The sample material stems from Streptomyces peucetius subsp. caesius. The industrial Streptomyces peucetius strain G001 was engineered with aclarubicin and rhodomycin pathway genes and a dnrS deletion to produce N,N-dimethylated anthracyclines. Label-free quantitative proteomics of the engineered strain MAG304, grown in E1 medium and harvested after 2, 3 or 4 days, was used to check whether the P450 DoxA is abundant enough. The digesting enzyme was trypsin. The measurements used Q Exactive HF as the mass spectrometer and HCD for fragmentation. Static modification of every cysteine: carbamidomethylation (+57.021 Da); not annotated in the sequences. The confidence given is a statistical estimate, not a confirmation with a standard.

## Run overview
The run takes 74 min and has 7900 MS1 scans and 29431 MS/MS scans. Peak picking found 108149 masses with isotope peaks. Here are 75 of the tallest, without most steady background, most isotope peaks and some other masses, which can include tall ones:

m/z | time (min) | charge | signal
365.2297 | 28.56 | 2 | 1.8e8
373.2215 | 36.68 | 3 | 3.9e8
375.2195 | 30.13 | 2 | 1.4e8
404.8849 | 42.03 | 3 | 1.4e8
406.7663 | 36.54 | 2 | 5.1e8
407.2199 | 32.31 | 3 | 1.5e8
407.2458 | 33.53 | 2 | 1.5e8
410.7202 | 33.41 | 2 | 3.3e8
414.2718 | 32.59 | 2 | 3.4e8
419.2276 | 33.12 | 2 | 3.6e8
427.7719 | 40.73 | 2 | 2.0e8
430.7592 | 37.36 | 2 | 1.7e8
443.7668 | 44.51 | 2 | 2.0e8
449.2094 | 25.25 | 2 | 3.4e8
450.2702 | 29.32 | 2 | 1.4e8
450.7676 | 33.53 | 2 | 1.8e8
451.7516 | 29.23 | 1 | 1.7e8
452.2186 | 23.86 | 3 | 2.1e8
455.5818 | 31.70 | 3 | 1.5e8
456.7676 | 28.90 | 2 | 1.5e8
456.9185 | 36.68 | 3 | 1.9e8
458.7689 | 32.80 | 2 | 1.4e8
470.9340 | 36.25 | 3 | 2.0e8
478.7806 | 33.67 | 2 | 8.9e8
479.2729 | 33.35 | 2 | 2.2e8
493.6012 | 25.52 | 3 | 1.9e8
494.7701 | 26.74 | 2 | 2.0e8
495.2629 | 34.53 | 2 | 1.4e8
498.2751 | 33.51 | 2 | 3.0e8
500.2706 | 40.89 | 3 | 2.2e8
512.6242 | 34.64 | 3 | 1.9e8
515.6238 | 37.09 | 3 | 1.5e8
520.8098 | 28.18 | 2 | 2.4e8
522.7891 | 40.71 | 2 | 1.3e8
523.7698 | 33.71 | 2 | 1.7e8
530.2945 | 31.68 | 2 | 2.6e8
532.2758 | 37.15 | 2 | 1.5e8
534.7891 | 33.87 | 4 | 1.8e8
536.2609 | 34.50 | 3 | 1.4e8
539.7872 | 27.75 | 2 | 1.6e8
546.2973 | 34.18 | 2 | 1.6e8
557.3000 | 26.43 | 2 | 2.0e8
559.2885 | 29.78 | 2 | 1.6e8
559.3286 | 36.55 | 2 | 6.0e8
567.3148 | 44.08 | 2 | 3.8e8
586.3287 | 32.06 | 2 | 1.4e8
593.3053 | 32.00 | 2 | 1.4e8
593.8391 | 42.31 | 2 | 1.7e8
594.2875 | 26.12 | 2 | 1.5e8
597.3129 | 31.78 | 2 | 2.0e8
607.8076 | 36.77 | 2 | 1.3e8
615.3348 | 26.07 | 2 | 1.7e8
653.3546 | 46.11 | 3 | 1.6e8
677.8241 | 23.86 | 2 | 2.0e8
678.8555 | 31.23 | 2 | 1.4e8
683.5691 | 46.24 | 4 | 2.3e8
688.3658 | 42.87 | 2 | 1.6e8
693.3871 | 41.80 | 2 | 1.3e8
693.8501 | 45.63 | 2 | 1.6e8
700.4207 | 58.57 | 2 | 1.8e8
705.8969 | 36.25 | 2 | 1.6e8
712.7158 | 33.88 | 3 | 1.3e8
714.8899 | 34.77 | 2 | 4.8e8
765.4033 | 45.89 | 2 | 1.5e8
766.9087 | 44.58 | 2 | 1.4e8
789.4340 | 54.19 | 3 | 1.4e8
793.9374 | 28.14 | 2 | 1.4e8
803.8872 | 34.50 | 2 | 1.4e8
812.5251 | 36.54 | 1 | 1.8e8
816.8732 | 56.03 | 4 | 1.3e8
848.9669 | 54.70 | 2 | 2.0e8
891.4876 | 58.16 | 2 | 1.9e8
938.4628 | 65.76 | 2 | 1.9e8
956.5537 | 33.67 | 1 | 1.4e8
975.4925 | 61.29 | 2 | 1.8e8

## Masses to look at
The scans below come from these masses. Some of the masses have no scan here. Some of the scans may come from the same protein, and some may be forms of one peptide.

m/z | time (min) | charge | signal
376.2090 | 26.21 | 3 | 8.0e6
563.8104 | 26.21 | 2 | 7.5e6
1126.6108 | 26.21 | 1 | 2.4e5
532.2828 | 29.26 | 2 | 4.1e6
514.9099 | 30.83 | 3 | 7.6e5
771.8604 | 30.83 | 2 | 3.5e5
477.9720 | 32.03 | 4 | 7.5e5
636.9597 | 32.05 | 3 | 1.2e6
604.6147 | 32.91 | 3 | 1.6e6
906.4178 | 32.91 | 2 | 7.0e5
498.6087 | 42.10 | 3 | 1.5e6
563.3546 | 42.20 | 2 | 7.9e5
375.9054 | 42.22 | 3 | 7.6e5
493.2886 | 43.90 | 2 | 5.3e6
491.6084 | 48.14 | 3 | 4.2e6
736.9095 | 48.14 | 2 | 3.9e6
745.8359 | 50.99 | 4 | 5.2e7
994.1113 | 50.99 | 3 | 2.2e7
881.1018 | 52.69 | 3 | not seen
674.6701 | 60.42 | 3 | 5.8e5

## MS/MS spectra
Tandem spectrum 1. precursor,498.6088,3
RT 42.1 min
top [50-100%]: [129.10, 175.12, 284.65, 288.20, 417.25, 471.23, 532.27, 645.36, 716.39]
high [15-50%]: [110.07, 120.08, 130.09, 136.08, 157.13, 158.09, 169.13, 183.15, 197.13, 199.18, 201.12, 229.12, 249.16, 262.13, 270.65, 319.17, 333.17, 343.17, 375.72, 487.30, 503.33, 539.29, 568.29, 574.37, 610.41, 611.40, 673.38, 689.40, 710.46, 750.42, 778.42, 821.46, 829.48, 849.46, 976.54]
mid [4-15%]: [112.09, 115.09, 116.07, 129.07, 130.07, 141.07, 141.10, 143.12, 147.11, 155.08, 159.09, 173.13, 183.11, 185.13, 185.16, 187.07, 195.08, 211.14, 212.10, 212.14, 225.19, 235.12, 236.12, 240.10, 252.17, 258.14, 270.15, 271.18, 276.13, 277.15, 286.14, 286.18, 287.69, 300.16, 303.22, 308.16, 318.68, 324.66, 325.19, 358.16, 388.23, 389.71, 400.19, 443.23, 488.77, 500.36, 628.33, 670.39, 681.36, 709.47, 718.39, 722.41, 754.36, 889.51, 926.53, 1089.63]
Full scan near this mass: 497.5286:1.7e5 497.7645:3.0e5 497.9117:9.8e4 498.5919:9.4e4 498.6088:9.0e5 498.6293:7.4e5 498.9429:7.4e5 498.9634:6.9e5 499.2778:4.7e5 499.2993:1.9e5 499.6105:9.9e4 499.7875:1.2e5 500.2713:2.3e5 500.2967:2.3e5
Ions assigned:
- 175.12: y1
- 288.20: y2
- 417.25: y3
- 532.27: y4
- 645.36: y5
- 716.39: y6
- 829.48: y7
- 926.53: y8
- 187.07: b2
- 343.17: b3
- 471.23: b4
- 236.12: b4²⁺
- 568.29: b5
- 284.65: b5²⁺
- 333.17: b6²⁺
- 778.42: b7
- 389.71: b7²⁺
- 849.46: b8
- 539.29: b10²⁺
- 158.09: y1-NH3
- 271.18: y2-NH3
- 628.33: y5-NH3
- 276.13: b5-NH3²⁺
- 324.66: b6-NH3²⁺
- 443.23: a4
- 750.42: a7
- 821.46: a8
- 157.13: LA-CO internal
- 183.15: PL-CO internal
- 185.13: LA internal
- 201.12: LD-CO internal
- 211.14: PL internal
- 229.12: LD internal
- 300.16: ALD internal
- 358.16: LDE internal
- 400.19: DRQ internal
- 112.09: imm. R-NH3
Proposed peptides:
1. ADRQPPLALDELR | 0.99
Protein: Glutamine synthetase family protein (OGH68_06730, A0ABY6I2R4)
Likely co-fragmented peptide: KYLLSSLDASLKR (3+, m/z 498.63): y2 303.22, y4 503.33, y5 574.37, y6 689.40, y8 889.51, y9 976.54, y10 1089.63

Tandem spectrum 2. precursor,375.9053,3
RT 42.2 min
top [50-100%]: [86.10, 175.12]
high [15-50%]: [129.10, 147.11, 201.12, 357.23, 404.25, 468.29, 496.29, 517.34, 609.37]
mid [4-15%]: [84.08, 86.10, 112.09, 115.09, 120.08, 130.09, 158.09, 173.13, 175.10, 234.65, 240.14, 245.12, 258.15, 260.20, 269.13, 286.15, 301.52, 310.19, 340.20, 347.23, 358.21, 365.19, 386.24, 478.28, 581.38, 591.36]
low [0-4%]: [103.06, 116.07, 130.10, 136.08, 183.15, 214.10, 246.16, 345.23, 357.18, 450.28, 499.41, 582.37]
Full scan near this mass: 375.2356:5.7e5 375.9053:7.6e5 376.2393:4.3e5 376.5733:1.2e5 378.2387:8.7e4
Ions assigned:
- 147.11: y1
- 260.20: y2
- 347.23: y3
- 404.25: y4
- 517.34: y5
- 286.15: b2
- 496.29: b4
- 609.37: b5
- 129.10: y1-H2O
- 130.09: y1-NH3
- 386.24: y4-H2O
- 269.13: b2-NH3
- 365.19: b3-H2O
- 478.28: b4-H2O
- 240.14: b4-NH3²⁺
- 591.36: b5-H2O
- 468.29: a4
- 581.38: a5
- 173.13: SL-CO internal
- 201.12: SL internal
- 258.15: LGS internal
- 84.08: imm. K-NH3
- 86.10: imm. L/I
- 112.09: imm. R-NH3
Proposed peptides:
1. ERPLLLGSLK | 0.99

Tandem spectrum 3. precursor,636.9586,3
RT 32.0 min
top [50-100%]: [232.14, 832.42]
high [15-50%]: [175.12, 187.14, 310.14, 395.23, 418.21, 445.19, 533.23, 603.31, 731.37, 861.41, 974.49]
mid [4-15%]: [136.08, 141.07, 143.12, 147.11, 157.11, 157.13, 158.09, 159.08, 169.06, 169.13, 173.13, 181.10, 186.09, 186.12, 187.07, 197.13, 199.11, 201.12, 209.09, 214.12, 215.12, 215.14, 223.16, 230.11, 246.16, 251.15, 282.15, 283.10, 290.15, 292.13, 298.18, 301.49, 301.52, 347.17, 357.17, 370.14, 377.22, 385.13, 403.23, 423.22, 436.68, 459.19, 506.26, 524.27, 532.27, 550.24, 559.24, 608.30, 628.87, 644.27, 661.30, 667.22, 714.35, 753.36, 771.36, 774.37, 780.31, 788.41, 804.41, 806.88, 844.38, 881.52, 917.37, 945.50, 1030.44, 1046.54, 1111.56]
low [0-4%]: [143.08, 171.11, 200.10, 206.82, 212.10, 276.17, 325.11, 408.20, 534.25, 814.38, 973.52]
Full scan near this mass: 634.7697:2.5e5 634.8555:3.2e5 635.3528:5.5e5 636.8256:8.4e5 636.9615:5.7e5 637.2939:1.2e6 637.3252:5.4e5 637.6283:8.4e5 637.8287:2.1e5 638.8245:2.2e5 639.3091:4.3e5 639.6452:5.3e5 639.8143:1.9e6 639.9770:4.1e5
Ions assigned:
- 175.12: y1
- 232.14: y2
- 347.17: y3
- 418.21: y4
- 533.23: y5
- 661.30: y6
- 774.37: y7
- 861.41: y8
- 974.49: y9
- 1111.56: y10
- 187.07: b2
- 157.11: y1-H2O
- 158.09: y1-NH3
- 215.12: y2-NH3
- 644.27: y6-NH3
- 844.38: y8-NH3
- 169.06: b2-H2O
- 283.10: b3-H2O
- 370.14: b4-H2O
- 667.22: b6-H2O
- 780.31: b7-H2O
- 917.37: b8-H2O
- 459.19: b8-H2O²⁺
- 559.24: b10-H2O²⁺
- 159.08: a2
- 385.13: SCH internal
Proposed peptides:
1. EGNSCHIHLSLQDADGR | 0.99
Protein: Glutamine synthetase family protein (OGH68_06730, A0ABY6I2R4)

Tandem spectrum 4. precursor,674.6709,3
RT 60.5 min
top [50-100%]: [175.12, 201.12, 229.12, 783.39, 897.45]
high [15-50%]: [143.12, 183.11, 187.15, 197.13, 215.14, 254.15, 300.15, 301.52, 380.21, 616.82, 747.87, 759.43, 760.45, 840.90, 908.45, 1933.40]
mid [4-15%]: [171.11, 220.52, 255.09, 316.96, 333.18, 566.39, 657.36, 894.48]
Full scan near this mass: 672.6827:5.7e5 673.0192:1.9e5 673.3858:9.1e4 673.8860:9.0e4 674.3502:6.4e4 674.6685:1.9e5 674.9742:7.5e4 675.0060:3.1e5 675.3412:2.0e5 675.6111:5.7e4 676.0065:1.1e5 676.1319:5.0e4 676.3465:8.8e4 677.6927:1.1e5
Ions assigned:
- 175.12: y1
- 759.43: y5
- 380.21: y5²⁺
- 616.82: y10²⁺
- 747.87: y12²⁺
- 783.39: y13²⁺
- 840.90: y14²⁺
- 897.45: y15²⁺
- 229.12: b2
- 201.12: a2
- 143.12: AV-CO internal
- 171.11: AV internal
- 300.15: LDA internal
Proposed peptides:
1. VELDAFDSAVTDWELRR | 0.90
Protein: Glutamine synthetase family protein (OGH68_06730, A0ABY6I2R4)

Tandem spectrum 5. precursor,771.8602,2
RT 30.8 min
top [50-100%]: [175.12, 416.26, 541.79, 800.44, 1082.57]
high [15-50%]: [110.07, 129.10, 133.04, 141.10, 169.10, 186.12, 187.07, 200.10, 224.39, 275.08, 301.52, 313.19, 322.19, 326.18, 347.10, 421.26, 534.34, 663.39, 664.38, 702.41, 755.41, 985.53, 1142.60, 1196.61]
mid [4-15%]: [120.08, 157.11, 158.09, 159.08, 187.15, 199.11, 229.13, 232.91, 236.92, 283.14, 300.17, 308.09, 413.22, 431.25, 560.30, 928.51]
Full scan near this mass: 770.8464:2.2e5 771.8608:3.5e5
Ions assigned:
- 175.12: y1
- 322.19: y2
- 421.26: y3
- 534.34: y4
- 663.39: y5
- 800.44: y6
- 928.51: y7
- 985.53: y8
- 1082.57: y9
- 541.79: y9²⁺
- 1196.61: y10
- 187.07: b2
- 347.10: b3
- 157.11: y1-H2O
- 158.09: y1-NH3
- 159.08: a2
- 275.08: CN internal
- 283.14: PGQ internal
- 110.07: imm. H
- 120.08: imm. F
- 133.04: imm. C(cam)
Proposed peptides:
1. GECNPGQHEIVFR | 0.99
Protein: Glutamine synthetase family protein (OGH68_06730, A0ABY6I2R4)

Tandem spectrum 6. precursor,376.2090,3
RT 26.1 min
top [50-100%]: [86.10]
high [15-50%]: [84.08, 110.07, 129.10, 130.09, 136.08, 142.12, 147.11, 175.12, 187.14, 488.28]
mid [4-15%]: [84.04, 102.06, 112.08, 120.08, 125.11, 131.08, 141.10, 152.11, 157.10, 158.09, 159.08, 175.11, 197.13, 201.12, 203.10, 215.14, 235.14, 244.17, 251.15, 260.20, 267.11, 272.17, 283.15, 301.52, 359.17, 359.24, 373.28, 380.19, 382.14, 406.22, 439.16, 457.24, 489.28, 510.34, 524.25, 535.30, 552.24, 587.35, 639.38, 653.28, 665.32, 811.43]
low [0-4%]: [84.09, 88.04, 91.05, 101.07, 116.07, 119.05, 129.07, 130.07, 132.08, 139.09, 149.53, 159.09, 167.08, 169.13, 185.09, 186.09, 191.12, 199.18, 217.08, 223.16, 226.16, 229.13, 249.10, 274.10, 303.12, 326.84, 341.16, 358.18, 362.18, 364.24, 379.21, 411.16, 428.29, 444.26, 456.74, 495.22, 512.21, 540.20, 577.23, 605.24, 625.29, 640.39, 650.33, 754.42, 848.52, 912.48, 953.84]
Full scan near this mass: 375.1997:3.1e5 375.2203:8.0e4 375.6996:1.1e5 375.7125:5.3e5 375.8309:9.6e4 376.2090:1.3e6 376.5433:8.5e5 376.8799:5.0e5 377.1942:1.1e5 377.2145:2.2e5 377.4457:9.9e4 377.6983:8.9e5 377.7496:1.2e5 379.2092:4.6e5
Ions assigned:
- 147.11: y1
- 260.20: y2
- 373.28: y3
- 187.14: y3²⁺
- 510.34: y4
- 639.38: y5
- 754.42: y6
- 811.43: y7
- 406.22: y7²⁺
- 912.48: y8
- 456.74: y8²⁺
- 215.14: b2
- 129.10: y1-H2O
- 130.09: y1-NH3
- 197.13: b2-H2O
- 274.10: TGD internal
- 362.18: EHI-H2O internal
- 364.24: HII internal
- 380.19: EHI internal
- 382.14: DEH internal
- 439.16: GDEH internal
- 495.22: DEHI internal
- 84.04: imm. E-H2O
- 84.08: imm. K-NH3
- 86.10: imm. L/I
- 88.04: imm. D
- 102.06: imm. E
- 110.07: imm. H
Proposed peptides:
1. LTTGDEHIIK | 0.99

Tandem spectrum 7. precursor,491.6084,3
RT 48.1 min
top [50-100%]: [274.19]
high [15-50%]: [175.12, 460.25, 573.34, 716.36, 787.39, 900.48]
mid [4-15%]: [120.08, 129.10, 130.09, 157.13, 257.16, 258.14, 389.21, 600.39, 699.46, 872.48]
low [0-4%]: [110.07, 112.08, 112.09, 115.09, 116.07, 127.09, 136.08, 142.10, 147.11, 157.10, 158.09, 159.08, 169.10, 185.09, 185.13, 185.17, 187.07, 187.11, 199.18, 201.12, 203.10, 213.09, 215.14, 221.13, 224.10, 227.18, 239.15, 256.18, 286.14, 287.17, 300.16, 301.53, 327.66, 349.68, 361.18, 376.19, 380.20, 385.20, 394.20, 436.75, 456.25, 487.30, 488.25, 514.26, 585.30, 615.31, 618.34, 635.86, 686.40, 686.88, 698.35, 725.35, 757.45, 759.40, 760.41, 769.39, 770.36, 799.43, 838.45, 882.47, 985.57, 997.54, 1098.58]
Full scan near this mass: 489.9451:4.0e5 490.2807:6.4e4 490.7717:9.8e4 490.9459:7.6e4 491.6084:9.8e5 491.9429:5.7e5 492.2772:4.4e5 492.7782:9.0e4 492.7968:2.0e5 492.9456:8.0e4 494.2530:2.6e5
Ions assigned:
- 175.12: y1
- 274.19: y2
- 389.21: y3
- 460.25: y4
- 573.34: y5
- 287.17: y5²⁺
- 757.45: y7
- 872.48: y8
- 436.75: y8²⁺
- 985.57: y9
- 635.86: y11²⁺
- 203.10: b2
- 488.25: b4
- 716.36: b6
- 787.39: b7
- 394.20: b7²⁺
- 900.48: b8
- 158.09: y1-NH3
- 256.18: y2-H2O
- 257.16: y2-NH3
- 185.09: b2-H2O
- 698.35: b6-H2O
- 349.68: b6-H2O²⁺
- 769.39: b7-H2O
- 882.47: b8-H2O
- 759.40: a7
- 157.13: AL-CO internal
- 159.08: DA-CO internal
- 185.13: AL internal
- 187.07: DA internal
- 199.18: LI-CO internal
- 227.18: LI internal
- 286.14: ADV internal
- 300.16: LDA internal
- 514.26: ERLD internal
- 112.09: imm. R-NH3
Proposed peptides:
1. TTERLDALIADVR | 0.99
Protein: Cysteine dioxygenase family protein (OGH68_32120, A0ABY6IIX1)

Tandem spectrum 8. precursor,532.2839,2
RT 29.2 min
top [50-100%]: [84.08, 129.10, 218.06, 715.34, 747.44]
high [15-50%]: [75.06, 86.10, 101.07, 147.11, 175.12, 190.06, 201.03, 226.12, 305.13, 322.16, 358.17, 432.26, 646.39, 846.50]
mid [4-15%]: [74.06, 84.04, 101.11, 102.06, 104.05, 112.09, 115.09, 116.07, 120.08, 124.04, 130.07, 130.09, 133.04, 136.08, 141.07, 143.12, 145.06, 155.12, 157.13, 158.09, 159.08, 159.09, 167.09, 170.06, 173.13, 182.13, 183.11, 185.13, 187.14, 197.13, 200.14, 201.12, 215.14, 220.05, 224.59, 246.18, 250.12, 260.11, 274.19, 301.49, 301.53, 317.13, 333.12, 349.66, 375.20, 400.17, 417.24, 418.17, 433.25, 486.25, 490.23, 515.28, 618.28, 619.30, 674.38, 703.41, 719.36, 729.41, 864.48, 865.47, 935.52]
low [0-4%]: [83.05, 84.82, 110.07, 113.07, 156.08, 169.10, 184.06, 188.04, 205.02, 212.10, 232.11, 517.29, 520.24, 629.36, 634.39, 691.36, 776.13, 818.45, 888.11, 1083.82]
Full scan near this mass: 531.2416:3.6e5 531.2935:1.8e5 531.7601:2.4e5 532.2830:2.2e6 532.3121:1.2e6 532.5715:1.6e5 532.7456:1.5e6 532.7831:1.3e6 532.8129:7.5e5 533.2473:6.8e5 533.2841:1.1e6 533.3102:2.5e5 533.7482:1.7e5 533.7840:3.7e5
Ions assigned:
- 175.12: y1
- 274.19: y2
- 432.26: y4
- 646.39: y6
- 747.44: y7
- 846.50: y8
- 218.06: b2
- 317.13: b3
- 418.17: b4
- 158.09: y1-NH3
- 629.36: y6-NH3
- 400.17: b4-H2O
- 190.06: a2
- 74.06: imm. T
- 86.10: imm. L/I
- 112.09: imm. R-NH3
- 133.04: imm. C(cam)
Proposed peptides:
1. GCVTITGTVR | 0.99

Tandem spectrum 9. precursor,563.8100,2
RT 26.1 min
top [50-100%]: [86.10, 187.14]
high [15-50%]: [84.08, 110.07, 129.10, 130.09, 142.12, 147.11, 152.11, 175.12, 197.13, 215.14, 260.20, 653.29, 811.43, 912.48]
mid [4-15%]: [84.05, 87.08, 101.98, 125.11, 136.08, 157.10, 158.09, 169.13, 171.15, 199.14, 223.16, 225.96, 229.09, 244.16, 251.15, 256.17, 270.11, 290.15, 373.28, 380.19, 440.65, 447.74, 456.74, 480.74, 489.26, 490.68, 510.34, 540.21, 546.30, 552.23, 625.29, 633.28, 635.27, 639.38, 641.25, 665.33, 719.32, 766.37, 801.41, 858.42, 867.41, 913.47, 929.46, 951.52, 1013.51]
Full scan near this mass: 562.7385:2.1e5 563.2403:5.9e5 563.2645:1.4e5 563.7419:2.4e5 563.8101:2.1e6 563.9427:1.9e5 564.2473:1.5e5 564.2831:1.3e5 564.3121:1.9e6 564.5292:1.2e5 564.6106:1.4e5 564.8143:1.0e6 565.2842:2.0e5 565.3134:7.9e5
The same neutral mass as scan 6, in a different charge state and at about the same time. Recurring here: scan 6's y1, y2, y3, y4, y5, y7, y8 and y8²⁺.
Ions assigned:
- 147.11: y1
- 260.20: y2
- 373.28: y3
- 510.34: y4
- 639.38: y5
- 811.43: y7
- 912.48: y8
- 456.74: y8²⁺
- 1013.51: y9
- 215.14: b2
- 867.41: b8
- 129.10: y1-H2O
- 130.09: y1-NH3
- 447.74: y8-H2O²⁺
- 197.13: b2-H2O
- 187.14: a2
- 223.16: HI-CO internal
- 251.15: HI internal
- 84.05: imm. E-H2O
- 84.08: imm. K-NH3
- 86.10: imm. L/I
- 110.07: imm. H
Proposed peptides:
1. LTTGDEHIIK | 0.99

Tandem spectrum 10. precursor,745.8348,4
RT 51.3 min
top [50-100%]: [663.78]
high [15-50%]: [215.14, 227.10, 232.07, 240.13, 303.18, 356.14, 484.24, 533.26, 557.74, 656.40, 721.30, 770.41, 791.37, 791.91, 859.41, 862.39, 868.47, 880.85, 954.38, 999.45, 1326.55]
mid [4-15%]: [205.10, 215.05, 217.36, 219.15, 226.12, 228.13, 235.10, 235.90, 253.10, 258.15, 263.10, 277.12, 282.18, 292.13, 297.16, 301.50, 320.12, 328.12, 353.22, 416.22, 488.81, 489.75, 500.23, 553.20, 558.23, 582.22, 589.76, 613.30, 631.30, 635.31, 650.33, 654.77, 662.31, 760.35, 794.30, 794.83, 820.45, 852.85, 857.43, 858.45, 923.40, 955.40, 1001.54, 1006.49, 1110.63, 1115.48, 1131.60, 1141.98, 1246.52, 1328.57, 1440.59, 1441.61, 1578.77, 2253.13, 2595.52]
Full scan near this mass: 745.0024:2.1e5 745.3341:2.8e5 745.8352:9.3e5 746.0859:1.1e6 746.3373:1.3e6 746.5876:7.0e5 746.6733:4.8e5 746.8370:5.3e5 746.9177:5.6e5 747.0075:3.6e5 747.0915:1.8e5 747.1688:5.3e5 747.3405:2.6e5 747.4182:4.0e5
Ions assigned:
- 303.18: y2
- 533.26: y4
- 662.31: y5
- 862.39: y7
- 999.45: y8
- 500.23: y8²⁺
- 557.74: y9²⁺
- 1326.55: y11
- 663.78: y11²⁺
- 1441.61: y12
- 721.30: y12²⁺
- 794.83: y13²⁺
- 880.85: y15²⁺
- 954.38: y16²⁺
- 1141.98: y19²⁺
- 215.14: b2
- 654.77: y11-H2O²⁺
- 320.12: FGD internal
- 328.12: DPD internal
- 356.14: PEE internal
- 484.24: PEEK internal
- 760.35: PEEKFE internal
Proposed peptides:
1. LTPEEKFEVFGDFDPDDHAEETEQR | 0.99

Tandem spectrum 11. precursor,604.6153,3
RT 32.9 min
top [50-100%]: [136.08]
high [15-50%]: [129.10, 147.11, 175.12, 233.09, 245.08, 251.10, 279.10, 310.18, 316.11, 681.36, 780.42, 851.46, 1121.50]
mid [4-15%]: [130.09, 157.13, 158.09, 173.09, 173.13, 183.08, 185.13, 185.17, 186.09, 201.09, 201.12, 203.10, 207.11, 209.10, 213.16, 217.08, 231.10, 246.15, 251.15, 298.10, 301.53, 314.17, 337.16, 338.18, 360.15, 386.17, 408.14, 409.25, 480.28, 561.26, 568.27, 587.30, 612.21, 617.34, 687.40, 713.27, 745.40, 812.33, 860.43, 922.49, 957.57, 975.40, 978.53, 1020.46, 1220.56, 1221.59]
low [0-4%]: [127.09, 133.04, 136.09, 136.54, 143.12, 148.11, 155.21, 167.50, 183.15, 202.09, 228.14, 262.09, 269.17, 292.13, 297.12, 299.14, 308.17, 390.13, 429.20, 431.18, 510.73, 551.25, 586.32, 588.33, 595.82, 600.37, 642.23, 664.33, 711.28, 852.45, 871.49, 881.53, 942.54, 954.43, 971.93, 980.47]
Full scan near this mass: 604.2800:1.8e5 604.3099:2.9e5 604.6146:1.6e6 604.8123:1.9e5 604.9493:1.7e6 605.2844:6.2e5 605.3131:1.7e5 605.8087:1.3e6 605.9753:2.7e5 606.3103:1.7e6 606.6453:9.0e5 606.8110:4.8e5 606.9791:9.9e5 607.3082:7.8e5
Ions assigned:
- 147.11: y1
- 310.18: y2
- 409.25: y3
- 480.28: y4
- 617.34: y5
- 745.40: y6
- 860.43: y7
- 1020.46: y8
- 510.73: y8²⁺
- 1121.50: y9
- 561.26: y9²⁺
- 1220.56: y10
- 279.10: b2
- 408.14: b3
- 129.10: y1-H2O
- 130.09: y1-NH3
- 390.13: b3-H2O
- 251.10: a2
- 298.10: DEA-H2O internal
- 308.17: HAV internal
- 314.17: EAL internal
- 316.11: DEA internal
- 337.16: QHA internal
- 429.20: DEAL internal
- 133.04: imm. C(cam)
- 136.08: imm. Y
Proposed peptides:
1. YDEALVTCDQHAVYK | 0.99
Protein: Glutamine synthetase family protein (OGH68_06730, A0ABY6I2R4)

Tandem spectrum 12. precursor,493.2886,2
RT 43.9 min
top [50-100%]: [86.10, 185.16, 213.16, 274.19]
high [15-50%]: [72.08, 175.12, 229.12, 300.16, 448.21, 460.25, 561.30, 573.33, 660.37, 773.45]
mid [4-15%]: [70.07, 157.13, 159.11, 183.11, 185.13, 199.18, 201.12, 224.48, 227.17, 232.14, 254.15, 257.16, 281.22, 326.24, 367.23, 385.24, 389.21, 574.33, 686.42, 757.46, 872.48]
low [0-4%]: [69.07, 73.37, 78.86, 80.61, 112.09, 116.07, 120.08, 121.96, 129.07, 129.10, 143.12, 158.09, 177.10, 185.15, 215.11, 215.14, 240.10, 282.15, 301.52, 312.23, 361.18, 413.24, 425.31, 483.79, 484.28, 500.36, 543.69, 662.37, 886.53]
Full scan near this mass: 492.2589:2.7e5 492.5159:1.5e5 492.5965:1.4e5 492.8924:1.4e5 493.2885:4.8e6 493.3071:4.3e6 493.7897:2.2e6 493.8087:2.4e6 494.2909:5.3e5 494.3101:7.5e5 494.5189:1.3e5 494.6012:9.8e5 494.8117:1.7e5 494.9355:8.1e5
Compared with scan 7, this peptide measures about 487.24 Da lighter. Recurring here: that scan's y1, y2, y3, y4, y5, y7 and y8. Shifted by that mass: scan 7's b6 to 229.12 (b2 here), b7 to 300.16 (b3 here), b8 to 413.24 (b4 here).
Ions assigned:
- 175.12: y1
- 274.19: y2
- 389.21: y3
- 460.25: y4
- 573.33: y5
- 686.42: y6
- 757.46: y7
- 872.48: y8
- 229.12: b2
- 300.16: b3
- 413.24: b4
- 158.09: y1-NH3
- 257.16: y2-NH3
- 282.15: b3-H2O
- 201.12: a2
- 385.24: a4
- 484.28: p-H2O²⁺
- 157.13: AL-CO internal
- 185.13: AL internal
- 199.18: LI-CO internal
- 227.17: LI internal
- 72.08: imm. V
- 86.10: imm. L/I
- 112.09: imm. R-NH3
Proposed peptides:
1. LDALIADVR | 0.99
Protein: Cysteine dioxygenase family protein (OGH68_32120, A0ABY6IIX1)
Likely co-fragmented peptide: VLIVLSEGR (2+, m/z 493.31): b2 213.16, y2 232.14, b3 326.24, y3 361.18, b4 425.31, y4 448.21, y5 561.30, y6 660.37, y7 773.45, y8 886.53

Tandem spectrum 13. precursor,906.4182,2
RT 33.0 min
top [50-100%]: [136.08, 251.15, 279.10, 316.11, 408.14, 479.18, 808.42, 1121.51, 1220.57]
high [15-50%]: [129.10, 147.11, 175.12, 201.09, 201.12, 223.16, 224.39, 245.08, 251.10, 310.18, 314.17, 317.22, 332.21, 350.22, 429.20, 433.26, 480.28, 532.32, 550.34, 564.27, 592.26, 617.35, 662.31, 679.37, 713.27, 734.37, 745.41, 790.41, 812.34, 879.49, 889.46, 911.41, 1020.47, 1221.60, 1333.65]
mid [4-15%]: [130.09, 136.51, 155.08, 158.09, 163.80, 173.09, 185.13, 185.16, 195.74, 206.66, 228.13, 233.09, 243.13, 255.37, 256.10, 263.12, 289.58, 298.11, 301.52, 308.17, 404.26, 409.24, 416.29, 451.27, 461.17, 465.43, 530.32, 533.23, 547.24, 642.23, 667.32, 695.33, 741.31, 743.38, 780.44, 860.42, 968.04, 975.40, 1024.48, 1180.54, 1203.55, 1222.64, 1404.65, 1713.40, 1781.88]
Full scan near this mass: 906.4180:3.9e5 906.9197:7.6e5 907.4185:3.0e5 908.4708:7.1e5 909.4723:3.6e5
The same neutral mass as scan 11, in a different charge state and at about the same time. The peaks in common include scan 11's y3, y4, y5, y6, y7, y8, y9 and y10.
Ions assigned:
- 147.11: y1
- 310.18: y2
- 409.24: y3
- 480.28: y4
- 617.35: y5
- 745.41: y6
- 860.42: y7
- 1020.47: y8
- 1121.51: y9
- 1220.57: y10
- 1333.65: y11
- 279.10: b2
- 408.14: b3
- 479.18: b4
- 592.26: b5
- 129.10: y1-H2O
- 130.09: y1-NH3
- 1203.55: y10-NH3
- 461.17: b4-H2O
- 251.10: a2
- 564.27: a5
- 298.11: DEA-H2O internal
- 308.17: HAV internal
- 314.17: EAL internal
- 316.11: DEA internal
- 429.20: DEAL internal
- 136.08: imm. Y
Proposed peptides:
1. YDEALVTCDQHAVYK | 0.99
Protein: Glutamine synthetase family protein (OGH68_06730, A0ABY6I2R4)

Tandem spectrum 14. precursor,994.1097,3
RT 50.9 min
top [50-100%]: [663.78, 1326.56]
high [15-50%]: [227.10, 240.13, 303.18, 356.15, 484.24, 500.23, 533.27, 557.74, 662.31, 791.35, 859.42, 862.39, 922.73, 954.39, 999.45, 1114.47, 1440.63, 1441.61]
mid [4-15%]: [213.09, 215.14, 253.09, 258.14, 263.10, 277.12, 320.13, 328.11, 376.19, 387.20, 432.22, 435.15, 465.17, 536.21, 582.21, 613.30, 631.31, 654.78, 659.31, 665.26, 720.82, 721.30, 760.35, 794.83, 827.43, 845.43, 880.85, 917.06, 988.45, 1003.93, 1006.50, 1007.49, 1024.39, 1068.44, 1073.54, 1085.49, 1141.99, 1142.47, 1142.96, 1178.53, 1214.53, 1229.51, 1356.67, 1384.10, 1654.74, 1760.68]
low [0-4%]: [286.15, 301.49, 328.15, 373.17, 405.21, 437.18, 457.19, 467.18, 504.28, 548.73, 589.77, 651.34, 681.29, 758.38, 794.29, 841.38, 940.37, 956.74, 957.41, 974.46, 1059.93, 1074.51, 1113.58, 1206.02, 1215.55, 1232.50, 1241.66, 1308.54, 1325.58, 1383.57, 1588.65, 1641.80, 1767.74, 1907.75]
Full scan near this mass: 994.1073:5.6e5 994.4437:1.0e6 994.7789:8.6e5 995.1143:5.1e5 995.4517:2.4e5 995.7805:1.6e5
The same neutral mass as scan 10, at another charge and at about the same time. The peaks in common include scan 10's y11, y11²⁺, y12, y12²⁺, y13²⁺, y15²⁺, y16²⁺ and y19²⁺.
Ions assigned:
- 303.18: y2
- 432.22: y3
- 533.27: y4
- 662.31: y5
- 791.35: y6
- 862.39: y7
- 999.45: y8
- 500.23: y8²⁺
- 1114.47: y9
- 557.74: y9²⁺
- 1229.51: y10
- 1326.56: y11
- 663.78: y11²⁺
- 1441.61: y12
- 721.30: y12²⁺
- 1588.65: y13
- 794.83: y13²⁺
- 1760.68: y15
- 880.85: y15²⁺
- 1907.75: y16
- 954.39: y16²⁺
- 1003.93: y17²⁺
- 1068.44: y18²⁺
- 1141.99: y19²⁺
- 1206.02: y20²⁺
- 1383.57: y23²⁺
- 922.73: y23³⁺
- 215.14: b2
- 845.43: b7
- 974.46: b8
- 1073.54: b9
- 1654.74: b14
- 286.15: y2-NH3
- 548.73: y9-H2O²⁺
- 1308.54: y11-H2O
- 654.78: y11-H2O²⁺
- 1059.93: y18-NH3²⁺
- 827.43: b7-H2O
- 1215.55: b21-H2O²⁺
- 988.45: p-NH3³⁺
- 213.09: DP internal
- 227.10: PE internal
- 240.13: EK-H2O internal
- 253.09: DH internal
- 258.14: EK internal
- 263.10: DF internal
- 277.12: FE internal
- 320.13: FGD internal
- 328.11: DPD internal
- 328.15: TPE internal
- 356.15: PEE internal
- 376.19: FEV internal
- 405.21: EKF internal
- 435.15: GDFD internal
- 457.19: TPEE internal
- 465.17: PDDH internal
- 484.24: PEEK internal
- 504.28: KFEV internal
- 536.21: PDDHA internal
- 631.31: PEEKF internal
- 760.35: PEEKFE internal
Proposed peptides:
1. LTPEEKFEVFGDFDPDDHAEETEQR | 0.99

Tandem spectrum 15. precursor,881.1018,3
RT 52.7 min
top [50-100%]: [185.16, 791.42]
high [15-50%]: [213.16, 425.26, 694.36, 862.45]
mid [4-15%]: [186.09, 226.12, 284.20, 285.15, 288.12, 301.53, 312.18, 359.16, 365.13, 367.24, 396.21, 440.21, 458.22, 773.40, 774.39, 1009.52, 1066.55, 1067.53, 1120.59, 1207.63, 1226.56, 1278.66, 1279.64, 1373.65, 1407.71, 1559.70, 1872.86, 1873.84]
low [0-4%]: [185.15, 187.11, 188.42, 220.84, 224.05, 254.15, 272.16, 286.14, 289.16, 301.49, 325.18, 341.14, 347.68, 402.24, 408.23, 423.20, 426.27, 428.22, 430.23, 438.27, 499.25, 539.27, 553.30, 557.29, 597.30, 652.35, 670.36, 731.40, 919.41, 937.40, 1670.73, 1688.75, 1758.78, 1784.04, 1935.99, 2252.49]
Ions assigned:
- 312.18: y2
- 425.26: y3
- 597.30: y5
- 694.36: y6
- 347.68: y6²⁺
- 791.42: y7
- 396.21: y7²⁺
- 862.45: y8
- 1009.52: y9
- 1066.55: y10
- 1226.56: y11
- 1373.65: y12
- 1559.70: y14
- 1758.78: y16
- 1872.86: y17
- 213.16: b2
- 284.20: b3
- 408.23: y3-NH3
- 773.40: y7-H2O
- 774.39: y7-NH3
- 1670.73: y15-NH3
- 367.24: b4-H2O
- 438.27: b5-H2O
- 553.30: b6-H2O
- 185.16: a2
- 186.09: NA internal
- 254.15: VAT-H2O internal
- 272.16: VAT internal
- 285.15: VNA internal
- 286.14: ADV internal
- 288.12: TAD internal
- 359.16: ATAD internal
- 365.13: FCG internal
- 423.20: GDIH internal
- 428.22: DVVN internal
Proposed peptides:
1. LVATADVVNAQGEFCGFAPPGDIHR | 0.99
Protein: Cysteine dioxygenase family protein (OGH68_32120, A0ABY6IIX1)

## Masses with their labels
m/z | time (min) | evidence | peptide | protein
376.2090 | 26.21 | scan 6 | LTTGDEHIIK | -
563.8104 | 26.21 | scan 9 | LTTGDEHIIK | -
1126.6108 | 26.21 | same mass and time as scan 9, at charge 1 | LTTGDEHIIK | -
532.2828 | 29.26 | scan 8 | GCVTITGTVR | -
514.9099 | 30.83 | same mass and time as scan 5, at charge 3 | GECNPGQHEIVFR | Glutamine synthetase family protein (A0ABY6I2R4)
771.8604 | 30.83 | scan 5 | GECNPGQHEIVFR | Glutamine synthetase family protein (A0ABY6I2R4)
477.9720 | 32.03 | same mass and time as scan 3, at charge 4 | EGNSCHIHLSLQDADGR | Glutamine synthetase family protein (A0ABY6I2R4)
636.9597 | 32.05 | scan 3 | EGNSCHIHLSLQDADGR | Glutamine synthetase family protein (A0ABY6I2R4)
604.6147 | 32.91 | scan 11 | YDEALVTCDQHAVYK | Glutamine synthetase family protein (A0ABY6I2R4)
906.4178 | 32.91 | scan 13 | YDEALVTCDQHAVYK | Glutamine synthetase family protein (A0ABY6I2R4)
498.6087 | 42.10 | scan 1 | ADRQPPLALDELR | Glutamine synthetase family protein (A0ABY6I2R4)
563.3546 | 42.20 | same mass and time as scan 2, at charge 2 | ERPLLLGSLK | -
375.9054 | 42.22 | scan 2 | ERPLLLGSLK | -
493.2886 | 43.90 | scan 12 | LDALIADVR | Cysteine dioxygenase family protein (A0ABY6IIX1)
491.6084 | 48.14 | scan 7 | TTERLDALIADVR | Cysteine dioxygenase family protein (A0ABY6IIX1)
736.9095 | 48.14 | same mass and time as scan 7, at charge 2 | TTERLDALIADVR | Cysteine dioxygenase family protein (A0ABY6IIX1)
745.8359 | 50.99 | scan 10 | LTPEEKFEVFGDFDPDDHAEETEQR | -
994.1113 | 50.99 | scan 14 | LTPEEKFEVFGDFDPDDHAEETEQR | -
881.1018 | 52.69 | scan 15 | LVATADVVNAQGEFCGFAPPGDIHR | Cysteine dioxygenase family protein (A0ABY6IIX1)
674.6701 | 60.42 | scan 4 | VELDAFDSAVTDWELRR | Glutamine synthetase family protein (A0ABY6I2R4)

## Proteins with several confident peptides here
- Scans 1, 3, 4, 5, 11 and 13: 5 peptides of Glutamine synthetase family protein (OGH68_06730, A0ABY6I2R4). These scans cover residues 2-14, 208-235, 259-275 and 433-449 of its 454 residues.
- Scans 7, 12 and 15: 3 peptides of Cysteine dioxygenase family protein (OGH68_32120, A0ABY6IIX1). These scans cover residues 16-28 and 133-157 of its 193 residues.